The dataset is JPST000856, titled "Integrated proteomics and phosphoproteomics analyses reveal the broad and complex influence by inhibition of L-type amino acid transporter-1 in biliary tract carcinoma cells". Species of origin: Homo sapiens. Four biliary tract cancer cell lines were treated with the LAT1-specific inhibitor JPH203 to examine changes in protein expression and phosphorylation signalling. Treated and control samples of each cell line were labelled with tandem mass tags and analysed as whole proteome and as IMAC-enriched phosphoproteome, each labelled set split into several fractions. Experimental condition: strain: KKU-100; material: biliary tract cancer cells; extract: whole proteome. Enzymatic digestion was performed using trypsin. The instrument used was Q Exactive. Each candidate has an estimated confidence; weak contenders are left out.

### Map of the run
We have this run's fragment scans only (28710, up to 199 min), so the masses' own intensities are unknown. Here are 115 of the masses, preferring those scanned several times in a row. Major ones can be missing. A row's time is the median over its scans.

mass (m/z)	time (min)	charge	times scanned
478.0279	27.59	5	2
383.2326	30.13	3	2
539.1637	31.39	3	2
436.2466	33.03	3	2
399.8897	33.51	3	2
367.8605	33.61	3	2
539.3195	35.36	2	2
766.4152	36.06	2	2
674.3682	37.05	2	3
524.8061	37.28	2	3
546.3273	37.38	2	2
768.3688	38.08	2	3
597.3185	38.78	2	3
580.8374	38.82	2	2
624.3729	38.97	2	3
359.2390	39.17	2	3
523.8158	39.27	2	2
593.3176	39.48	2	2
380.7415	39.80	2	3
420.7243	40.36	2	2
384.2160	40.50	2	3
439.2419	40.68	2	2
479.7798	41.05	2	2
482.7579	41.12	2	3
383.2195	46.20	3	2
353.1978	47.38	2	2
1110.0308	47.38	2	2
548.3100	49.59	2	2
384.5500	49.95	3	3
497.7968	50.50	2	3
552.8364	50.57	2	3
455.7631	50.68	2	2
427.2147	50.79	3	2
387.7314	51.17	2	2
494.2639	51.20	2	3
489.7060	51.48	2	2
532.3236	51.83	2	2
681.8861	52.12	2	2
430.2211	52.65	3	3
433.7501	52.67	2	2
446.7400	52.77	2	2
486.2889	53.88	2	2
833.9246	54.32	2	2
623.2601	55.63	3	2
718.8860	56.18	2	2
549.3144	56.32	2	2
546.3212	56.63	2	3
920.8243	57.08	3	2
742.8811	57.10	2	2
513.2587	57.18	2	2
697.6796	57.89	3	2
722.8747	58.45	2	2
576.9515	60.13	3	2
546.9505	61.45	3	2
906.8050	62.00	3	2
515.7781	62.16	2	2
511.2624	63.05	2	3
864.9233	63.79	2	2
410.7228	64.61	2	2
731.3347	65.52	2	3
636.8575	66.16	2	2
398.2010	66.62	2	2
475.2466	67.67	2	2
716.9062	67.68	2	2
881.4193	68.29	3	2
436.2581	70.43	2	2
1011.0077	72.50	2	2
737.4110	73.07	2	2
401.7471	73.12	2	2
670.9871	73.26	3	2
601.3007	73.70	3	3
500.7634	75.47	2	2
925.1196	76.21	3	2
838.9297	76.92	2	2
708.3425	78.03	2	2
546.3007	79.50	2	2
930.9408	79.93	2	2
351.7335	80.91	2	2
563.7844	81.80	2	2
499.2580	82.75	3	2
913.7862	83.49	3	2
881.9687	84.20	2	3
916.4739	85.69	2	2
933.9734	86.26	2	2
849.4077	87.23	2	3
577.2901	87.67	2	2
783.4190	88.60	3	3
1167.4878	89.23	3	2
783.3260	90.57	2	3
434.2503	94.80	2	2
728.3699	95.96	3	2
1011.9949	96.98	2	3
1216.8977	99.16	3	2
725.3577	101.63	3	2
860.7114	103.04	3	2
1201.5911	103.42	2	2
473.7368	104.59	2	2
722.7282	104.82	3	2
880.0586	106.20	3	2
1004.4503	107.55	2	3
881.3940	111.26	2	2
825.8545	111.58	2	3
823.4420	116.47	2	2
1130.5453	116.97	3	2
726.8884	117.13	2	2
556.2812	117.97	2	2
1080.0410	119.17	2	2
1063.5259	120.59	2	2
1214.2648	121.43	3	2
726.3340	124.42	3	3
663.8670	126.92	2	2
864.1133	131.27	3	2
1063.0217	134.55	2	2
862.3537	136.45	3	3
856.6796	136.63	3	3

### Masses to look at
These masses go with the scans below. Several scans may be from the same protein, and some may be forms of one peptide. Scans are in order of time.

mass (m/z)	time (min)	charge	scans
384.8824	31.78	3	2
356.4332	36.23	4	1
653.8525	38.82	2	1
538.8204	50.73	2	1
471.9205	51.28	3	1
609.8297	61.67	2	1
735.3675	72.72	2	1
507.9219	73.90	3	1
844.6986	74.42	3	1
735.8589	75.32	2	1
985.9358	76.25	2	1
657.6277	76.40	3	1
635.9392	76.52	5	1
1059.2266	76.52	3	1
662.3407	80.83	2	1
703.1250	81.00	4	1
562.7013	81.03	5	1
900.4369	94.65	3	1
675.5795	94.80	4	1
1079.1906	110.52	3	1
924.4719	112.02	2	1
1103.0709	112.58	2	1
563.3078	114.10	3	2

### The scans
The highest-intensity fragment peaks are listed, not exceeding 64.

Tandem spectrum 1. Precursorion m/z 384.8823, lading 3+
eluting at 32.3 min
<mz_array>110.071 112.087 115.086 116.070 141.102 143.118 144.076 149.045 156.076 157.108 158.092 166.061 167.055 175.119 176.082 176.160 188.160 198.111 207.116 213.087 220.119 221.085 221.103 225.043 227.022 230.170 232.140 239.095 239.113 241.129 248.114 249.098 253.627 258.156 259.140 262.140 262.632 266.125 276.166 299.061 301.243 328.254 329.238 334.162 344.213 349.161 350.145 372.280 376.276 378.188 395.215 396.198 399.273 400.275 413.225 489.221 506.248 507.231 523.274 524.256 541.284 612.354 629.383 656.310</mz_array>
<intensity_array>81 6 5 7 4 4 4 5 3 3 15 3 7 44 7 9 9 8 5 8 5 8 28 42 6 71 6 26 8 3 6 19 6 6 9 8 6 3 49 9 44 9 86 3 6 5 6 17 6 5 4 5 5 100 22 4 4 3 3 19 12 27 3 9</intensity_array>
Fragment matches:
110.071 imm(H)
112.087 imm(R-NH3)
157.108 y1-H2O+
158.092 y1-NH3+
175.119 y1+
198.111 y3-H2O++
207.116 y3++
213.087 internal PD
221.103 internal HT-H2O
230.170 cleaved tag
239.113 internal HT
258.156 y2-H2O+
259.140 y2-NH3+
262.140 y4-H2O++
262.632 y4-NH3++
266.125 internal QH
276.166 y2+
301.243 a1+
329.238 b1+
372.280 a2+
395.215 y3-H2O+
396.198 y3-NH3+
400.275 b2+
413.225 y3+
523.274 y4-H2O+
524.256 y4-NH3+
541.284 y4+
612.354 b4+
656.310 y5+
Likeliest peptide: (+229.16)-VAPDQHTR
Posterior probability: 0.99
Source protein: Fanconi anemia group A protein (FANCA, O15360)

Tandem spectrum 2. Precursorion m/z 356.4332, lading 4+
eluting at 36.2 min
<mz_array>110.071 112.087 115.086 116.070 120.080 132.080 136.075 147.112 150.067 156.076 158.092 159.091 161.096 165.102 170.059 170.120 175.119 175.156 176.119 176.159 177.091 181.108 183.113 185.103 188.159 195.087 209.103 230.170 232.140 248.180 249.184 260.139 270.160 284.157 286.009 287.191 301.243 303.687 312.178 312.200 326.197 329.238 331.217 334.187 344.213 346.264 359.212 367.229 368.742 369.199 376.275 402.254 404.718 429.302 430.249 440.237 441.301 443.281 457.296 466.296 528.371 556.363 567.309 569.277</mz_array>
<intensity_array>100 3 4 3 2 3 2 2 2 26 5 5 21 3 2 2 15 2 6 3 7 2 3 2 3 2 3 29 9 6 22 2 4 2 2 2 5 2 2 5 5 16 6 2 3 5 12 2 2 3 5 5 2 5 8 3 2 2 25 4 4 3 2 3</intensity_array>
Fragment matches:
110.071 imm(H)
112.087 imm(R-NH3)
158.092 y1-NH3+
159.091 imm(W)
175.119 y1+
185.103 y3++
230.170 cleaved tag
232.140 y2+
284.157 b3++
331.217 a1+
359.212 b1+
369.199 y3+
402.254 a2+
430.249 b2+
440.237 y4+
567.309 b3+
569.277 y5+
Likeliest peptide: (+229.16)-EAHTWEAHGR
Posterior probability: 0.99
Source protein: APC membrane recruitment protein 1 (AMER1, Q5JTC6)

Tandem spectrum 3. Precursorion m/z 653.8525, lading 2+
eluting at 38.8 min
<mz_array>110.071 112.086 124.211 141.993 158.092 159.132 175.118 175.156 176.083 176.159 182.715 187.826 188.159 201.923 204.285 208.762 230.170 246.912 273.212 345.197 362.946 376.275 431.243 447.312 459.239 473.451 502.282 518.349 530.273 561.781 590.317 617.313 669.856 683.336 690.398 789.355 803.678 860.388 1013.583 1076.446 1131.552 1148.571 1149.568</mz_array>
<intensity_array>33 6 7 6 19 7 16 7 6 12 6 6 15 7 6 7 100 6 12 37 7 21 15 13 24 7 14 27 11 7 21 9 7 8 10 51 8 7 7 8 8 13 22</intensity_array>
Fragment matches:
230.170 cleaved tag
345.197 b1+
376.275 y1+
431.243 a2+
447.312 y2+
459.239 b2+
502.282 a3+
518.349 y3+
530.273 b3+
617.313 b4+
690.398 y5+
789.355 b6+
860.388 b7+
Likeliest peptide: (+229.16)-DNASGDAAK(+229.16)
Posterior probability: 0.99
Source protein: Egl nine homolog 1 (EGLN1, Q9GZT9)

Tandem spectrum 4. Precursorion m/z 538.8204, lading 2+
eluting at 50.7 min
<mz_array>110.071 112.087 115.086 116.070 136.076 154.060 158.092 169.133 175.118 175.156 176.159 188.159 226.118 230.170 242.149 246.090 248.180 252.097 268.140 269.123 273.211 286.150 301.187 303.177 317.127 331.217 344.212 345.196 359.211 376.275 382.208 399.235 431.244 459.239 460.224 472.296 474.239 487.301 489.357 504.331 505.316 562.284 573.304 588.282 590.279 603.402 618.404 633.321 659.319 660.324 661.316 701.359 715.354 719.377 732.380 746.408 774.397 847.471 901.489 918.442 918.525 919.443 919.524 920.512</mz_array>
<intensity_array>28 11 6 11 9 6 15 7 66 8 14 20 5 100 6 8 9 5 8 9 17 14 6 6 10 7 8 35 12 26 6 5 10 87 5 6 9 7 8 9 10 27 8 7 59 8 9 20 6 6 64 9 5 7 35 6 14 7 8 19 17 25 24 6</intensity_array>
Fragment matches: -
Likeliest peptide: no confident match
Seems to contain ions of: (+229.16)-DNMALQR [z=2] - y1+ 175.118, y2+ 303.177, b2+ 459.239, y4+ 487.301, b3+ 590.279, b4+ 661.316, y6+ 732.380, b5+ 774.397

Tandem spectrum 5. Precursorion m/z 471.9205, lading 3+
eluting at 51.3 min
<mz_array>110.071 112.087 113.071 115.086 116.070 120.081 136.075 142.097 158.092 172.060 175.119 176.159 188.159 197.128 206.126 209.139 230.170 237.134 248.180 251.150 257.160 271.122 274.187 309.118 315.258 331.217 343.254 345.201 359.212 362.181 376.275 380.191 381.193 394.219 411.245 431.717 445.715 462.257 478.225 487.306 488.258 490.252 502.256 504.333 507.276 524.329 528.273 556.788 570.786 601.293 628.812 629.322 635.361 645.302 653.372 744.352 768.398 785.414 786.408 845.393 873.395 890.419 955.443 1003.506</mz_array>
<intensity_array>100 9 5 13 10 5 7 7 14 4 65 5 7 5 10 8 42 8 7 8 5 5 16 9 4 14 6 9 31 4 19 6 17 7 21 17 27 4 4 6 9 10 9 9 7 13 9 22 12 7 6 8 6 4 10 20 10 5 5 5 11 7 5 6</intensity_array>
Fragment matches:
110.071 imm(H)
112.087 imm(R-NH3)
158.092 y1-NH3+
175.119 y1+
206.126 y3++
209.139 internal HV-CO
230.170 cleaved tag
237.134 internal HV
251.150 internal LH
257.160 y2-NH3+
274.187 y2+
331.217 a1+
359.212 b1+
362.181 internal ELH-H2O
380.191 internal ELH
381.193 b4++
394.219 y3-NH3+
411.245 y3+
445.715 b5++
462.257 a2+
490.252 b2+
502.256 b6++
524.329 y4+
528.273 y8++
570.786 b7++
629.322 b3-NH3+
635.361 y5-H2O+
653.372 y5+
744.352 b4-NH3+
768.398 y6+
873.395 b5-NH3+
890.419 b5+
1003.506 b6+
Likeliest peptide: (+229.16)-EMRDELHVR
Posterior probability: 0.99
Source protein: E3 UFM1-protein ligase 1 (UFL1, O94874)

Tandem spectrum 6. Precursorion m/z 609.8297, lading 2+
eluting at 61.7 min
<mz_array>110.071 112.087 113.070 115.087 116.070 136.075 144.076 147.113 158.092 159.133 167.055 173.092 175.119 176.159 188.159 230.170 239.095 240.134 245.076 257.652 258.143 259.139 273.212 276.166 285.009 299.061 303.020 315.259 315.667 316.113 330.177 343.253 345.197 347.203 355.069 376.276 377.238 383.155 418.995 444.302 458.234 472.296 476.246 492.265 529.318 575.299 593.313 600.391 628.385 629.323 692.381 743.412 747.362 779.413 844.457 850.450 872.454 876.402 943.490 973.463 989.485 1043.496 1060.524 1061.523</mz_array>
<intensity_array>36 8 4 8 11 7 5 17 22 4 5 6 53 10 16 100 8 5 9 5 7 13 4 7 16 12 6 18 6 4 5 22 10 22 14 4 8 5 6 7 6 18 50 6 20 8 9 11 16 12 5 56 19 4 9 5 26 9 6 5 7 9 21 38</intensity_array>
Fragment matches:
112.087 imm(R-NH3)
158.092 y1-NH3+
173.092 internal AT
175.119 y1+
230.170 cleaved tag
245.076 internal DE
259.139 y2-NH3+
276.166 y2+
315.259 a1+
316.113 internal DEA
330.177 y3-NH3+
343.253 b1+
347.203 y3+
444.302 a2+
458.234 y4-H2O+
472.296 b2+
476.246 y4+
529.318 b3+
600.391 a4+
628.385 b4+
743.412 b5+
747.362 y7+
844.457 a6+
872.454 b6+
876.402 y8+
943.490 b7+
Likeliest peptide: (+229.16)-LEGVDEATR
Posterior probability: 0.99
Source protein: NADPH:adrenodoxin oxidoreductase, mitochondrial (FDXR, P22570)

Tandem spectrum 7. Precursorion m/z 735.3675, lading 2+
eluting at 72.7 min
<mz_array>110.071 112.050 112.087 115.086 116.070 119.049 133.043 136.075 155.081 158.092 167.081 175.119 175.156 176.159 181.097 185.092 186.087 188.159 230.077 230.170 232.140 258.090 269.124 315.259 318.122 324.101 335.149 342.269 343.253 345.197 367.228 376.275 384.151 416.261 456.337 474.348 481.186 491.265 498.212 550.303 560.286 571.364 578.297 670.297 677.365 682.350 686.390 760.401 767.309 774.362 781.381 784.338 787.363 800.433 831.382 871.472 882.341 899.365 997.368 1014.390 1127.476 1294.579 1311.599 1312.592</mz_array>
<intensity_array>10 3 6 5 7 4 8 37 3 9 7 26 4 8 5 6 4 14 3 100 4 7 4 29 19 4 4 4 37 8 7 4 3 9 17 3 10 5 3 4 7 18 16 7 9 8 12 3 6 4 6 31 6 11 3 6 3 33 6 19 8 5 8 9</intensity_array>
Fragment matches:
112.087 imm(R-NH3)
133.043 imm(C(cam))
136.075 imm(Y)
158.092 y1-NH3+
175.119 y1+
186.087 internal NA
230.077 internal DN
230.170 cleaved tag
315.259 a1+
318.122 y2-NH3+
324.101 internal YC(+57.02)
335.149 y2+
343.253 b1+
456.337 b2+
481.186 y3-NH3+
498.212 y3+
571.364 b3+
670.297 y5+
686.390 b4+
767.309 y6-NH3+
784.338 y6+
800.433 b5+
871.472 b6+
882.341 y7-NH3+
899.365 y7+
997.368 y8-NH3+
1014.390 y8+
1127.476 y9+
Likeliest peptide: (+229.16)-IIN(+0.98)DNATYC(+57.02)R
Posterior probability: 0.99
Source protein: Nucleolar protein 56 (NOP56, O00567)

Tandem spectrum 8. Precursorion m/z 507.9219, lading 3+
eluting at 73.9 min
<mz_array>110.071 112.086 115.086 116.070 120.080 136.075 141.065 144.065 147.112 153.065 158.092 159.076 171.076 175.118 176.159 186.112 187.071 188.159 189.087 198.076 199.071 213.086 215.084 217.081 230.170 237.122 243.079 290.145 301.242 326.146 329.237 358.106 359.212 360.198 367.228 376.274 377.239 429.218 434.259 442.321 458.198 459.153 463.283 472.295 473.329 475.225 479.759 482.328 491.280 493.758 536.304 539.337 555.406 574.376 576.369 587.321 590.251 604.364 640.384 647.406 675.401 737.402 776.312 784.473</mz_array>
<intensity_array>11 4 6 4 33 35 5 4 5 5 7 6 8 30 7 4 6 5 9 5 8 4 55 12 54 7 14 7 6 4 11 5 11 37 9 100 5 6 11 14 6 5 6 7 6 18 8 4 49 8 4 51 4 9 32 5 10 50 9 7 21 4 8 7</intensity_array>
Fragment matches:
112.086 imm(R-NH3)
120.080 imm(F)
158.092 y1-NH3+
175.118 y1+
230.170 cleaved tag
360.198 y3+
377.239 b1+
434.259 b2+
458.198 y4-NH3+
463.283 a3+
475.225 y4+
491.280 b3+
576.369 a4+
590.251 y5+
604.364 b4+
647.406 a5+
675.401 b5+
776.312 y7+
Likeliest peptide: (+229.16)-FGGLAAGEDN(+0.98)GQR
Posterior probability: 0.99
Source protein: Alkyldihydroxyacetonephosphate synthase, peroxisomal (AGPS, O00116)

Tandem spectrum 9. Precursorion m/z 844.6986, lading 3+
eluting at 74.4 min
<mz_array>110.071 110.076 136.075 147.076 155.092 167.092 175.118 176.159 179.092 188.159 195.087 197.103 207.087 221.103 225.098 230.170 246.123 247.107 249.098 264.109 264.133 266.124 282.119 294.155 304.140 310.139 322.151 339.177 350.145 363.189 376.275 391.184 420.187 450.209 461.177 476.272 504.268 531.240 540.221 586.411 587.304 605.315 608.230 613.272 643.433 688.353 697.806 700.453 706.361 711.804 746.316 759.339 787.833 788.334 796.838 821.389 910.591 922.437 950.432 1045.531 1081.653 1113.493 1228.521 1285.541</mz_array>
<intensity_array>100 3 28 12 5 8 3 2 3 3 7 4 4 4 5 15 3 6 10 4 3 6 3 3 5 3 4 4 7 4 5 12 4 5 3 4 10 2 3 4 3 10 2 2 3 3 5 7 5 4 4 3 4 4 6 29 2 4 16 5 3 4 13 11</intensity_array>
Fragment matches: -
Likeliest peptide: none found

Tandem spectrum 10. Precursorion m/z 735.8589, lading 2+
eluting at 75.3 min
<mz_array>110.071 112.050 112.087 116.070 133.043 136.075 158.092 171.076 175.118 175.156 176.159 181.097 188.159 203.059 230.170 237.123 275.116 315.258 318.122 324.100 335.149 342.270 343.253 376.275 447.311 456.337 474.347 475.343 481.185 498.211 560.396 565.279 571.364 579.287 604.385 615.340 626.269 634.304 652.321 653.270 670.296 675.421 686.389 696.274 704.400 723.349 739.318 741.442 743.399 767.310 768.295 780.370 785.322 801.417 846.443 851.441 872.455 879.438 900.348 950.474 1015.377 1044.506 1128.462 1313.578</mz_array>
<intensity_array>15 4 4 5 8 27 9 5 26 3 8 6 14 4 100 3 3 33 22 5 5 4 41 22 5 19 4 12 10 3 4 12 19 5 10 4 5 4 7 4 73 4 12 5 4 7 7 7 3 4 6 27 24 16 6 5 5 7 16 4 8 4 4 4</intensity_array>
Against scan 7, the neutral mass is about 0.98 Da heavier. The peaks in common include that scan's b1+, b2+, b3+, b4+, y1+, y2+, y3+ and y5+. Moved by the same mass: that scan's b5+ to 801.417, b6+ to 872.455, y6+ to 785.322, y7+ to 900.348, y8+ to 1015.377.
Fragment matches:
112.087 imm(R-NH3)
133.043 imm(C(cam))
136.075 imm(Y)
158.092 y1-NH3+
175.118 y1+
230.170 cleaved tag
315.258 a1+
318.122 y2-NH3+
324.100 internal YC(+57.02)
335.149 y2+
343.253 b1+
456.337 b2+
481.185 y3-NH3+
498.211 y3+
571.364 b3+
653.270 y5-NH3+
670.296 y5+
686.389 b4+
767.310 y6-H2O+
768.295 y6-NH3+
785.322 y6+
801.417 b5+
872.455 b6+
900.348 y7+
1015.377 y8+
1128.462 y9+
Likeliest peptide: (+229.16)-IIN(+0.98)DN(+0.98)ATYC(+57.02)R
Posterior probability: 0.99
Source protein: Nucleolar protein 56 (NOP56, O00567)

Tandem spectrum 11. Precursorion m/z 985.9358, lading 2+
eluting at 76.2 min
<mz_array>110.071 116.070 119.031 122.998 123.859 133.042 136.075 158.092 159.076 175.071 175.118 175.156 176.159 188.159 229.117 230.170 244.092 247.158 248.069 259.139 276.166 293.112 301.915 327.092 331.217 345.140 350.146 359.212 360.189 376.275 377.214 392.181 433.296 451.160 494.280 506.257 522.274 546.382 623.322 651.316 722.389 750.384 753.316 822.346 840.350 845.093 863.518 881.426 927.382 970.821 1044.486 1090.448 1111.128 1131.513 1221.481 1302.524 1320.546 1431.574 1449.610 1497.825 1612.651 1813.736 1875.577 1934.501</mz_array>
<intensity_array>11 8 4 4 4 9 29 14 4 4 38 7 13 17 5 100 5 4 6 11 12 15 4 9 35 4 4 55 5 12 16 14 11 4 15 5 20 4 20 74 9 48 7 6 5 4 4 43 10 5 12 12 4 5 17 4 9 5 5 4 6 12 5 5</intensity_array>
Fragment matches:
133.042 imm(C(cam))
136.075 imm(Y)
158.092 y1-NH3+
175.071 internal SS
175.118 y1+
229.117 internal EV
230.170 cleaved tag
248.069 internal SC(+57.02)
259.139 y2-NH3+
276.166 y2+
293.112 internal YE
331.217 a1+
359.212 b1+
360.189 y3-NH3+
377.214 y3+
392.181 internal YEV
494.280 a2+
506.257 y4+
522.274 b2+
623.322 a3+
651.316 b3+
722.389 a4+
750.384 b4+
753.316 y6+
822.346 y7-H2O+
840.350 y7+
881.426 b5+
927.382 y8+
1044.486 b6+
1090.448 y9+
1131.513 b7+
1221.481 y10+
1320.546 y11+
1431.574 y12-H2O+
1612.651 y13+
Likeliest peptide: (+229.16)-EYEVMYSSSC(+57.02)ETTR
Posterior probability: 0.99
Source protein: La-related protein 4 (LARP4, Q71RC2)

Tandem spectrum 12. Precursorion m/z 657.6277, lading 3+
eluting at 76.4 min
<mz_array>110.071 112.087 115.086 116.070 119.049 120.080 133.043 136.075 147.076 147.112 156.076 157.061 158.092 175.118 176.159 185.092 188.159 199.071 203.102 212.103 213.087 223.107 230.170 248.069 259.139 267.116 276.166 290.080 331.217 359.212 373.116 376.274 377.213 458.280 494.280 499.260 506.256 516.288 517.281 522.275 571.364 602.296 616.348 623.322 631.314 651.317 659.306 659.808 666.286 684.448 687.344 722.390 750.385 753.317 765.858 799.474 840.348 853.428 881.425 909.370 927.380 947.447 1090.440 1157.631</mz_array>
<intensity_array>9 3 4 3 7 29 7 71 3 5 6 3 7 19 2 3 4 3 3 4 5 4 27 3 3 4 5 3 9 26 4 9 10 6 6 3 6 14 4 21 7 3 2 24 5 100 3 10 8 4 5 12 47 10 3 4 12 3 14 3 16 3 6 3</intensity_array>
The same neutral mass as scan 11, in a different charge state and at about the same time. Shared peaks include that scan's y1+, y2+, y3+, y4+, y6+, y7+, y8+ and y9+.
Fragment matches:
112.087 imm(R-NH3)
133.043 imm(C(cam))
136.075 imm(Y)
158.092 y1-NH3+
175.118 y1+
185.092 internal TT-H2O
203.102 internal TT
230.170 cleaved tag
248.069 internal SC(+57.02)
259.139 y2-NH3+
276.166 y2+
290.080 internal C(+57.02)E
331.217 a1+
359.212 b1+
377.213 y3+
494.280 a2+
506.256 y4+
522.275 b2+
623.322 a3+
651.317 b3+
666.286 y5+
722.390 a4+
750.385 b4+
753.317 y6+
840.348 y7+
853.428 a5+
881.425 b5+
909.370 y8-H2O+
927.380 y8+
1090.440 y9+
Likeliest peptide: (+229.16)-EYEVMYSSSC(+57.02)ETTR
Posterior probability: 0.99
Source protein: La-related protein 4 (LARP4, Q71RC2)

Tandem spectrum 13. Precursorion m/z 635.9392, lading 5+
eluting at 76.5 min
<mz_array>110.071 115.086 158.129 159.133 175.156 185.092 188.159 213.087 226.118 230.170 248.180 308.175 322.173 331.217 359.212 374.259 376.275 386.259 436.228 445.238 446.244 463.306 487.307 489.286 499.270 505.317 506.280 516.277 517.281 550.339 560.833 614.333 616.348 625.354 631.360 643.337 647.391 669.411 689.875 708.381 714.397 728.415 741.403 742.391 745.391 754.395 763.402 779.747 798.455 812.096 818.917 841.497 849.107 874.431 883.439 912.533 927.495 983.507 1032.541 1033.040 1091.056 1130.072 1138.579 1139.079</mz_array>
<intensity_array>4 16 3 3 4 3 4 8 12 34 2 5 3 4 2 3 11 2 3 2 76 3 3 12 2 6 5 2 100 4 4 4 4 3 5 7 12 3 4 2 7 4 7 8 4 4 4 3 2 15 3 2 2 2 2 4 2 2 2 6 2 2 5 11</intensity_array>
Fragment matches:
185.092 internal PD-CO
213.087 internal PD
226.118 internal PQ
230.170 cleaved tag
331.217 b1+
376.275 y1+
446.244 b2+
487.307 y2-H2O+
489.286 a3+
499.270 b3-H2O+
505.317 y2+
517.281 b3+
560.833 y5++
614.333 b4+
616.348 y3-H2O+
625.354 y6++
669.411 internal PDVK(+229.16)
689.875 y7++
708.381 y11+++
714.397 a5+
741.403 y12+++
742.391 b5+
745.391 y4-H2O+
754.395 y8++
763.402 y4+
779.747 y13+++
798.455 internal PDVK(+229.16)E
812.096 y14+++
818.917 y9++
874.431 y10-H2O++
883.439 y10++
927.495 internal PDVK(+229.16)EE
Likeliest peptide: (+229.16)-TDAPQPDVK(+229.16)EEEEEK(+229.16)EEEK(+229.16)
Posterior probability: 0.99
Source protein: Calnexin (CANX, P27824)

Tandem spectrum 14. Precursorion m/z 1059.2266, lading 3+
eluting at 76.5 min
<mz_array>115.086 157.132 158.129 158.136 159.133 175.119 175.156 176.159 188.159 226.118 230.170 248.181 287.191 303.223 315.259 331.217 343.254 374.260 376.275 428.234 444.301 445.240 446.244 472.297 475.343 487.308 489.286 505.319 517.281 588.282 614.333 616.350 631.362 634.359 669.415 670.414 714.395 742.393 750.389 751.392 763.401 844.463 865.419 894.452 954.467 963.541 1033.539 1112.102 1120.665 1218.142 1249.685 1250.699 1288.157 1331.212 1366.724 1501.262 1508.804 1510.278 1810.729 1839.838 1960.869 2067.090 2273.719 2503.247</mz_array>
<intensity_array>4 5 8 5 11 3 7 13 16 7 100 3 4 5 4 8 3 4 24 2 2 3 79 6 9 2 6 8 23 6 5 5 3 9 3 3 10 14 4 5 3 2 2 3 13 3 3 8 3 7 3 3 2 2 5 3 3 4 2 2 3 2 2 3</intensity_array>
Same neutral mass as scan 13, in a different charge state and at about the same time. Shared peaks include that scan's b1+, b2+, b3+, b4+, b5+, y1+, y2+ and y4+.
Fragment matches:
226.118 internal PQ
230.170 cleaved tag
303.223 a1+
331.217 b1+
376.275 y1+
428.234 b2-H2O+
446.244 b2+
487.308 y2-H2O+
489.286 a3+
505.319 y2+
517.281 b3+
614.333 b4+
616.350 y3-H2O+
634.359 y3+
669.415 internal PDVK(+229.16)
714.395 a5+
742.393 b5+
763.401 y4+
954.467 b7+
1120.665 y5+
Likeliest peptide: (+229.16)-TDAPQPDVK(+229.16)EEEEEK(+229.16)EEEK(+229.16)
Posterior probability: 0.99
Source protein: Calnexin (CANX, P27824)

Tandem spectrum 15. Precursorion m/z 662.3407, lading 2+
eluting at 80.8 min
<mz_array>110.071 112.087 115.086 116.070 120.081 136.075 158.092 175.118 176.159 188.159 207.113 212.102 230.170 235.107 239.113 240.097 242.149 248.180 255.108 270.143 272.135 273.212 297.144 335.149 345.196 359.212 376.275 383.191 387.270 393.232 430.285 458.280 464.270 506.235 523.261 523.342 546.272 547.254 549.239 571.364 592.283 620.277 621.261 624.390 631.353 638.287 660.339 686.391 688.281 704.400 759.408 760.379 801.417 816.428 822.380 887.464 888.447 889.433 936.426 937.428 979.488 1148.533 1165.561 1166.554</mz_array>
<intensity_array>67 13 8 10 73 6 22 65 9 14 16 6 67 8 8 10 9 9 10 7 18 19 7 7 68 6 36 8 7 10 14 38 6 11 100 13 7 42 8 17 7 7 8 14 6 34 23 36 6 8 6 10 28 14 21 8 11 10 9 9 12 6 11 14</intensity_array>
Fragment matches:
112.087 imm(R-NH3)
120.081 imm(F)
158.092 y1-NH3+
175.118 y1+
207.113 internal SF-CO
230.170 cleaved tag
235.107 internal SF
272.135 y2-NH3+
345.196 b1+
430.285 a2+
458.280 b2+
506.235 y4-NH3+
523.261 y4+
571.364 b3+
620.277 y5-H2O+
621.261 y5-NH3+
638.287 y5+
686.391 b4+
801.417 b5+
888.447 b6+
979.488 y8+
Likeliest peptide: (+229.16)-DLIDN(+0.98)SFNR
Posterior probability: 0.99
Source protein: pre-rRNA 2'-O-ribose RNA methyltransferase FTSJ3 (FTSJ3, Q8IY81)

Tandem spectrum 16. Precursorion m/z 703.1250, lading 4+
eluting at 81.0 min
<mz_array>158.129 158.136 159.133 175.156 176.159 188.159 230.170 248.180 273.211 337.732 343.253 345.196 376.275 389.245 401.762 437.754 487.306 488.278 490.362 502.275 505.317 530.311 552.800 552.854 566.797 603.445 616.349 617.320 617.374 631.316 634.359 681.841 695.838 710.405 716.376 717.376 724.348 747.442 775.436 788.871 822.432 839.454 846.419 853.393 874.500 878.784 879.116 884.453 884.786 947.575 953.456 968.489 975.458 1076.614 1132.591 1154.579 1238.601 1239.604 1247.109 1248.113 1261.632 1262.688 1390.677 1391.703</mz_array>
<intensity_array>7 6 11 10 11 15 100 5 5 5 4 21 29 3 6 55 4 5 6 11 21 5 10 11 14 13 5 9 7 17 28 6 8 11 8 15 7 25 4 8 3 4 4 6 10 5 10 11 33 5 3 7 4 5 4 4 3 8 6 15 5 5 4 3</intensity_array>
Fragment matches:
230.170 cleaved tag
345.196 b1+
376.275 y1+
437.754 b4++
487.306 y2-H2O+
502.275 b5++
505.317 y2+
530.311 internal K(+229.16)GD
552.854 y5++
566.797 b6++
616.349 y3-H2O+
617.374 y6++
631.316 b7++
634.359 y3+
695.838 b8++
710.405 y8++
724.348 b9++
747.442 y4+
788.871 b10++
822.432 y15+++
839.454 y10++
853.393 b11++
874.500 b4+
968.489 y12++
1132.591 b6+
1261.632 b7+
1390.677 b8+
Likeliest peptide: (+229.16)-DK(+229.16)GDEEEEGEEK(+229.16)LEEK(+229.16)
Posterior probability: 0.99
Source protein: Calnexin (CANX, P27824)

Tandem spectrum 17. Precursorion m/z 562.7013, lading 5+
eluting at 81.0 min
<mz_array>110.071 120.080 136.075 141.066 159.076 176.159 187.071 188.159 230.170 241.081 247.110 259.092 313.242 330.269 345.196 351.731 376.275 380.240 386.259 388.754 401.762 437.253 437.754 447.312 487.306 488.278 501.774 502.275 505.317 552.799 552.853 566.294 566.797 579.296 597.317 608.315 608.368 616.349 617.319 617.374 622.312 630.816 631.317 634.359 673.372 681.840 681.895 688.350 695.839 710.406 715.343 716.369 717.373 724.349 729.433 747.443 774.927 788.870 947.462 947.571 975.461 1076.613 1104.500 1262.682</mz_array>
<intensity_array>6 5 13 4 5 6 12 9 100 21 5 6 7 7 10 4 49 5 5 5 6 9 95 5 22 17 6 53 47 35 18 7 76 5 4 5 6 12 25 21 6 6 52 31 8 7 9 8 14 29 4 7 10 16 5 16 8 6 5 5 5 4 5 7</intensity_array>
The same neutral mass as scan 16, in a different charge state and at about the same time. The peaks in common include that scan's b10++, y1+, y2+, y3+, y4+, y5++, y6++ and y8++.
Fragment matches:
159.076 internal EG-CO
187.071 internal EG
230.170 cleaved tag
241.081 internal EE-H2O
259.092 internal EE
345.196 b1+
351.731 b2++
376.275 y1+
380.240 b3++
437.754 b4++
487.306 y2-H2O+
502.275 b5++
505.317 y2+
552.853 y5++
566.797 b6++
608.368 y6-H2O++
616.349 y3-H2O+
617.374 y6++
622.312 b7-H2O++
631.317 b7++
634.359 y3+
673.372 internal GEEK(+229.16)
681.895 y7++
688.350 b12+++
695.839 b8++
710.406 y8++
715.343 b9-H2O++
724.349 b9++
729.433 y4-H2O+
747.443 y4+
774.927 y9++
788.870 b10++
Likeliest peptide: (+229.16)-DK(+229.16)GDEEEEGEEK(+229.16)LEEK(+229.16)
Posterior probability: 0.99
Source protein: Calnexin (CANX, P27824)

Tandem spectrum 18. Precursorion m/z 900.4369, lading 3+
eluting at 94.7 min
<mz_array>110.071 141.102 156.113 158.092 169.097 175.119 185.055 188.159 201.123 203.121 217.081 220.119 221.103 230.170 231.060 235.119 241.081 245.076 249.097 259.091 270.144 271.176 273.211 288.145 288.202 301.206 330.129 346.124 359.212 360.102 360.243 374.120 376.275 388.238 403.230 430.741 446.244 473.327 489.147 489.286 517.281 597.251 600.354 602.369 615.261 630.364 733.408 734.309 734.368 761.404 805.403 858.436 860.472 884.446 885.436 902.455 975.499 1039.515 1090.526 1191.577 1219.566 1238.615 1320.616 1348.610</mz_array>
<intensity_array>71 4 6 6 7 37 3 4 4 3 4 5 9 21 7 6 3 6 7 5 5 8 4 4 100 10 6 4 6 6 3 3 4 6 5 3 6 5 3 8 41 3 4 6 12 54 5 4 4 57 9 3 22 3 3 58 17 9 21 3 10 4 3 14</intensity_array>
Fragment matches:
110.071 imm(H)
141.102 internal PA-CO
158.092 y1-NH3+
169.097 internal PA
175.119 y1+
217.081 internal SE
230.170 cleaved tag
231.060 internal DD
235.119 internal HP
241.081 internal EE-H2O
245.076 internal DE
259.091 internal EE
270.144 internal PAT
271.176 y2-NH3+
273.211 a1+
288.202 y2+
301.206 b1+
330.129 internal VDD
346.124 internal TED
360.102 internal DDE
360.243 a2+
374.120 internal DEE
388.238 b2+
403.230 y3+
489.147 internal DDEE
489.286 a3+
517.281 b3+
602.369 a4+
615.261 internal PATTED
630.364 b4+
733.408 a5+
734.368 y6+
761.404 b5+
805.403 y7+
860.472 b6+
884.446 y8-H2O+
885.436 y8-NH3+
902.455 y8+
975.499 b7+
1039.515 y9+
1090.526 b8+
1191.577 a9+
1219.566 b9+
1238.615 y11+
1320.616 a10+
1348.610 b10+
Likeliest peptide: (+229.16)-ASEIMVDDEELAQHPATTEDIR
Posterior probability: 0.99
Source protein: pre-rRNA 2'-O-ribose RNA methyltransferase FTSJ3 (FTSJ3, Q8IY81)

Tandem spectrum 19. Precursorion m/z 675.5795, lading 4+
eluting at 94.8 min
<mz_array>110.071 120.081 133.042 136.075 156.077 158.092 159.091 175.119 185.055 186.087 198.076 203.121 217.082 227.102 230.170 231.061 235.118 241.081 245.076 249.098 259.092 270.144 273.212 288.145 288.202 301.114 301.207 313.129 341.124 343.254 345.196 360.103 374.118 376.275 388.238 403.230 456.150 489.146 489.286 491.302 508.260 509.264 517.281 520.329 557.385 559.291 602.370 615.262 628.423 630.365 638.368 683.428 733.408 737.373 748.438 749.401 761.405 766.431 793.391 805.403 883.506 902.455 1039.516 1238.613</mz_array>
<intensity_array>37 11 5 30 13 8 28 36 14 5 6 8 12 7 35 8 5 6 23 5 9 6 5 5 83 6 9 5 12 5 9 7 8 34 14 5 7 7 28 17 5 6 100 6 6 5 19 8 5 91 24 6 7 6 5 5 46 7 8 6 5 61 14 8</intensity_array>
The same neutral mass as scan 18, in a different charge state and at about the same time. Recurring here: scan 18's b5+, y1+, y2+, y3+, y7+, y8+, y9+ and y11+.
Fragment matches:
110.071 imm(H)
158.092 y1-NH3+
175.119 y1+
217.082 internal SE
230.170 cleaved tag
231.061 internal DD
235.118 internal HP
241.081 internal EE-H2O
245.076 internal DE
259.092 internal EE
270.144 internal PAT
273.212 a1+
288.202 y2+
301.207 b1+
360.103 internal DDE
374.118 internal DEE
388.238 b2+
403.230 y3+
489.146 internal DDEE
489.286 a3+
517.281 b3+
602.370 a4+
615.262 internal PATTED
630.365 b4+
733.408 a5+
761.405 b5+
805.403 y7+
902.455 y8+
1039.516 y9+
1238.613 y11+
Likeliest peptide: (+229.16)-ASEIMVDDEELAQHPATTEDIR
Posterior probability: 0.99
Source protein: pre-rRNA 2'-O-ribose RNA methyltransferase FTSJ3 (FTSJ3, Q8IY81)

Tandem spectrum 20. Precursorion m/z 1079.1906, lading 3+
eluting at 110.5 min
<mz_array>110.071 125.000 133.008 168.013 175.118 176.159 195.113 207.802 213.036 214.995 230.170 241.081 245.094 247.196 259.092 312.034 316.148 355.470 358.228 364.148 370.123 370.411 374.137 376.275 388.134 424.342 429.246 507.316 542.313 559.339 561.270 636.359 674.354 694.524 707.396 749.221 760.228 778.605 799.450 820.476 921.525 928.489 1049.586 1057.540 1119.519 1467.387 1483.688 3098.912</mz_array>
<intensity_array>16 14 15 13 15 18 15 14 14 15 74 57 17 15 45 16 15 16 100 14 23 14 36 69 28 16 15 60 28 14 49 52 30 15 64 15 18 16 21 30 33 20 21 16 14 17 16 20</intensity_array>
Fragment matches:
230.170 cleaved tag
370.123 internal EEE-H2O
376.275 y1+
388.134 internal EEE
507.316 y2+
636.359 y3+
707.396 y4+
799.450 b5+
820.476 y5+
921.525 y6+
928.489 b6+
1049.586 y7+
1057.540 b7+
Likeliest peptide: QPSK(+229.16)EEEEEEEEEQLNQTLAEMK(+229.16)
Posterior probability: 0.90
Source protein: pre-rRNA 2'-O-ribose RNA methyltransferase FTSJ3 (FTSJ3, Q8IY81)

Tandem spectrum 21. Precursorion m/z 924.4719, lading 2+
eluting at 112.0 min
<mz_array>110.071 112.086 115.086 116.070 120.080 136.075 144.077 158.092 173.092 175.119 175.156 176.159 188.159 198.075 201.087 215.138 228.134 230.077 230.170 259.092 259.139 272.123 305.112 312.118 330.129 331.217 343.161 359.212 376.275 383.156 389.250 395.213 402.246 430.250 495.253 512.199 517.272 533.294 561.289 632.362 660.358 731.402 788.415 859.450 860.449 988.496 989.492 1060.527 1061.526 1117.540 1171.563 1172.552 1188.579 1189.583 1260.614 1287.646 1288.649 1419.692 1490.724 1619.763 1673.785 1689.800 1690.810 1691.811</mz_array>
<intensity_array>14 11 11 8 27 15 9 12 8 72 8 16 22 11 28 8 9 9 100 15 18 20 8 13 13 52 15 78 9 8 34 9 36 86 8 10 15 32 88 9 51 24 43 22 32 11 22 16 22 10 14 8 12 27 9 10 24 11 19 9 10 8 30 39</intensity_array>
Fragment matches:
112.086 imm(R-NH3)
158.092 y1-NH3+
173.092 internal AE-CO
175.119 y1+
201.087 internal AE
215.138 internal IT
228.134 internal VQ
230.170 cleaved tag
259.092 internal EE
259.139 y2-NH3+
272.123 internal EAA
312.118 internal AEE-H2O
330.129 internal AEE
331.217 a1+
343.161 internal EAAA
359.212 b1+
389.250 y3+
430.250 b2+
495.253 y9++
533.294 a3+
561.289 b3+
632.362 a4+
660.358 b4+
731.402 y7+
788.415 b5+
859.450 b6+
860.449 y8+
988.496 b7+
989.492 y9+
1060.527 y10+
1117.540 b8+
1188.579 b9+
1287.646 y12+
Likeliest peptide: (+229.16)-EAMVQAEEAAAEITR
Posterior probability: 0.99
Source protein: Nucleolar protein 56 (NOP56, O00567)

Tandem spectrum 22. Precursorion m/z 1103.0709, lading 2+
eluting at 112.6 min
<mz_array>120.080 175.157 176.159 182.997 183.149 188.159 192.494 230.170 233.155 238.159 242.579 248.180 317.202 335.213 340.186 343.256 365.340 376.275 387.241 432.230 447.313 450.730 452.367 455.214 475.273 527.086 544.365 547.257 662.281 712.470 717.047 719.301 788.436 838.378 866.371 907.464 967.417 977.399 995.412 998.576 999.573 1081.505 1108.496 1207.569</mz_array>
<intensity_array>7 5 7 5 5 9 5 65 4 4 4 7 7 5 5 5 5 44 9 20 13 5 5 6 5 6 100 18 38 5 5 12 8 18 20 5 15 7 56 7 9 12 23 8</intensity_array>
Fragment matches:
120.080 imm(F)
230.170 cleaved tag
317.202 b1+
340.186 internal PIE
376.275 y1+
432.230 b2+
447.313 y2+
455.214 internal PIED
544.365 y3+
547.257 b3+
662.281 b4+
719.301 b5+
788.436 y5+
838.378 a6+
866.371 b6+
967.417 a7+
977.399 b7-H2O+
995.412 b7+
998.576 y7+
999.573 y7+ 13C
1108.496 b8+
1207.569 b9+
Likeliest peptide: (+229.16)-SDDDGFEIVPIEDPAK(+229.16)
Posterior probability: 0.99
Source protein: pre-rRNA 2'-O-ribose RNA methyltransferase FTSJ3 (FTSJ3, Q8IY81)

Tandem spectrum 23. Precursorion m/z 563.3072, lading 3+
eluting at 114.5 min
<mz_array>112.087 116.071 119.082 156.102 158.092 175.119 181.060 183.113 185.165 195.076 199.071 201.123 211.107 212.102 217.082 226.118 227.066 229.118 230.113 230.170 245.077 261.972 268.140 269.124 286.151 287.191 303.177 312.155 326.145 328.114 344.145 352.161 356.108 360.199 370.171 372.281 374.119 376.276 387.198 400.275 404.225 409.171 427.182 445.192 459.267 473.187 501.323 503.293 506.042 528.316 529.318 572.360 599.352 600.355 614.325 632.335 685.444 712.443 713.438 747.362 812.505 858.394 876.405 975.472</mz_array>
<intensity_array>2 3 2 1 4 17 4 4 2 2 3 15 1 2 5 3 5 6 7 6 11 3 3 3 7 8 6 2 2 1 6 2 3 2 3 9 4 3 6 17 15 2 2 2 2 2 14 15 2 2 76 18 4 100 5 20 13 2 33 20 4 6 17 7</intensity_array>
Fragment matches:
112.087 imm(R-NH3)
158.092 y1-NH3+
175.119 y1+
183.113 internal VT-H2O
201.123 internal VT
211.107 internal VE-H2O
212.102 internal TQ-H2O
217.082 internal ED-CO
227.066 internal ED-H2O
229.118 internal VE
230.113 internal TQ
230.170 cleaved tag
245.077 internal ED
286.151 y2-NH3+
287.191 b1+
303.177 y2+
344.145 internal VED
356.108 internal EDE-H2O
372.281 a2+
374.119 internal EDE
387.198 y3-NH3+
400.275 b2+
404.225 y3+
445.192 internal DEVT
473.187 internal VEDE
501.323 a3+
503.293 y4+
529.318 b3+
572.360 a4+
600.355 b4+
614.325 y5-H2O+
632.335 y5+
685.444 a5+
713.438 b5+
747.362 y6+
812.505 b6+
858.394 y7-H2O+
876.405 y7+
975.472 y8+
Likeliest peptide: (+229.16)-GLEAIVEDEVTQR
Posterior probability: 0.99
Source protein: Glycerol-3-phosphate acyltransferase 3 (GPAT3, Q53EU6)

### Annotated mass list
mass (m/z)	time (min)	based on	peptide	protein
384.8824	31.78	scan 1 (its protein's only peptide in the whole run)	(+229.16)-VAPDQHTR	FANCA (rests on one peptide)
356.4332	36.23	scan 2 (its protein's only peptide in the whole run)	(+229.16)-EAHTWEAHGR	AMER1 (rests on one peptide)
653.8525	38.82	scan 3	(+229.16)-DNASGDAAK(+229.16)	EGLN1
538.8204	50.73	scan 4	unknown	-
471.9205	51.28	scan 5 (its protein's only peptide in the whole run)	(+229.16)-EMRDELHVR	UFL1 (rests on one peptide)
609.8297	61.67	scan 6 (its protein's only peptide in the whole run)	(+229.16)-LEGVDEATR	FDXR (rests on one peptide)
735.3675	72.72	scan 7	(+229.16)-IIN(+0.98)DNATYC(+57.02)R	NOP56
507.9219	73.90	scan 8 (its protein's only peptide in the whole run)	(+229.16)-FGGLAAGEDN(+0.98)GQR	AGPS (rests on one peptide)
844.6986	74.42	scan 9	unknown	-
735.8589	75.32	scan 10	(+229.16)-IIN(+0.98)DN(+0.98)ATYC(+57.02)R	NOP56
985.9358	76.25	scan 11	(+229.16)-EYEVMYSSSC(+57.02)ETTR	LARP4
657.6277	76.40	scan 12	(+229.16)-EYEVMYSSSC(+57.02)ETTR	LARP4
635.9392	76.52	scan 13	(+229.16)-TDAPQPDVK(+229.16)EEEEEK(+229.16)EEEK(+229.16)	CANX
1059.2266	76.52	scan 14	(+229.16)-TDAPQPDVK(+229.16)EEEEEK(+229.16)EEEK(+229.16)	CANX
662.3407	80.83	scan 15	(+229.16)-DLIDN(+0.98)SFNR	FTSJ3
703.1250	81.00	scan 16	(+229.16)-DK(+229.16)GDEEEEGEEK(+229.16)LEEK(+229.16)	CANX
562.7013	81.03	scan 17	(+229.16)-DK(+229.16)GDEEEEGEEK(+229.16)LEEK(+229.16)	CANX
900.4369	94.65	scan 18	(+229.16)-ASEIMVDDEELAQHPATTEDIR	FTSJ3
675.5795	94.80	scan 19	(+229.16)-ASEIMVDDEELAQHPATTEDIR	FTSJ3
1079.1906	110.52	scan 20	QPSK(+229.16)EEEEEEEEEQLNQTLAEMK(+229.16)	FTSJ3
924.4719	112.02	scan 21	(+229.16)-EAMVQAEEAAAEITR	NOP56
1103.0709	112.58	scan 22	(+229.16)-SDDDGFEIVPIEDPAK(+229.16)	FTSJ3
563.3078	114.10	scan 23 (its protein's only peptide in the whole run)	(+229.16)-GLEAIVEDEVTQR	GPAT3 (rests on one peptide)

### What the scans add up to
- Scans 7, 10 and 21: 2 peptides of Nucleolar protein 56 (NOP56, O00567). These scans cover residues 203-212 and 423-437 of its 594 residues.
- Scans 13, 14, 16 and 17: 2 peptides of Calnexin (CANX, P27824). These scans cover residues 517-551 of its 592 residues.
- Scans 15, 18, 19, 20 and 22: 4 peptides of pre-rRNA 2'-O-ribose RNA methyltransferase FTSJ3 (FTSJ3, Q8IY81). These scans cover residues 270-291, 354-376, 644-659 and 683-691 of its 847 residues.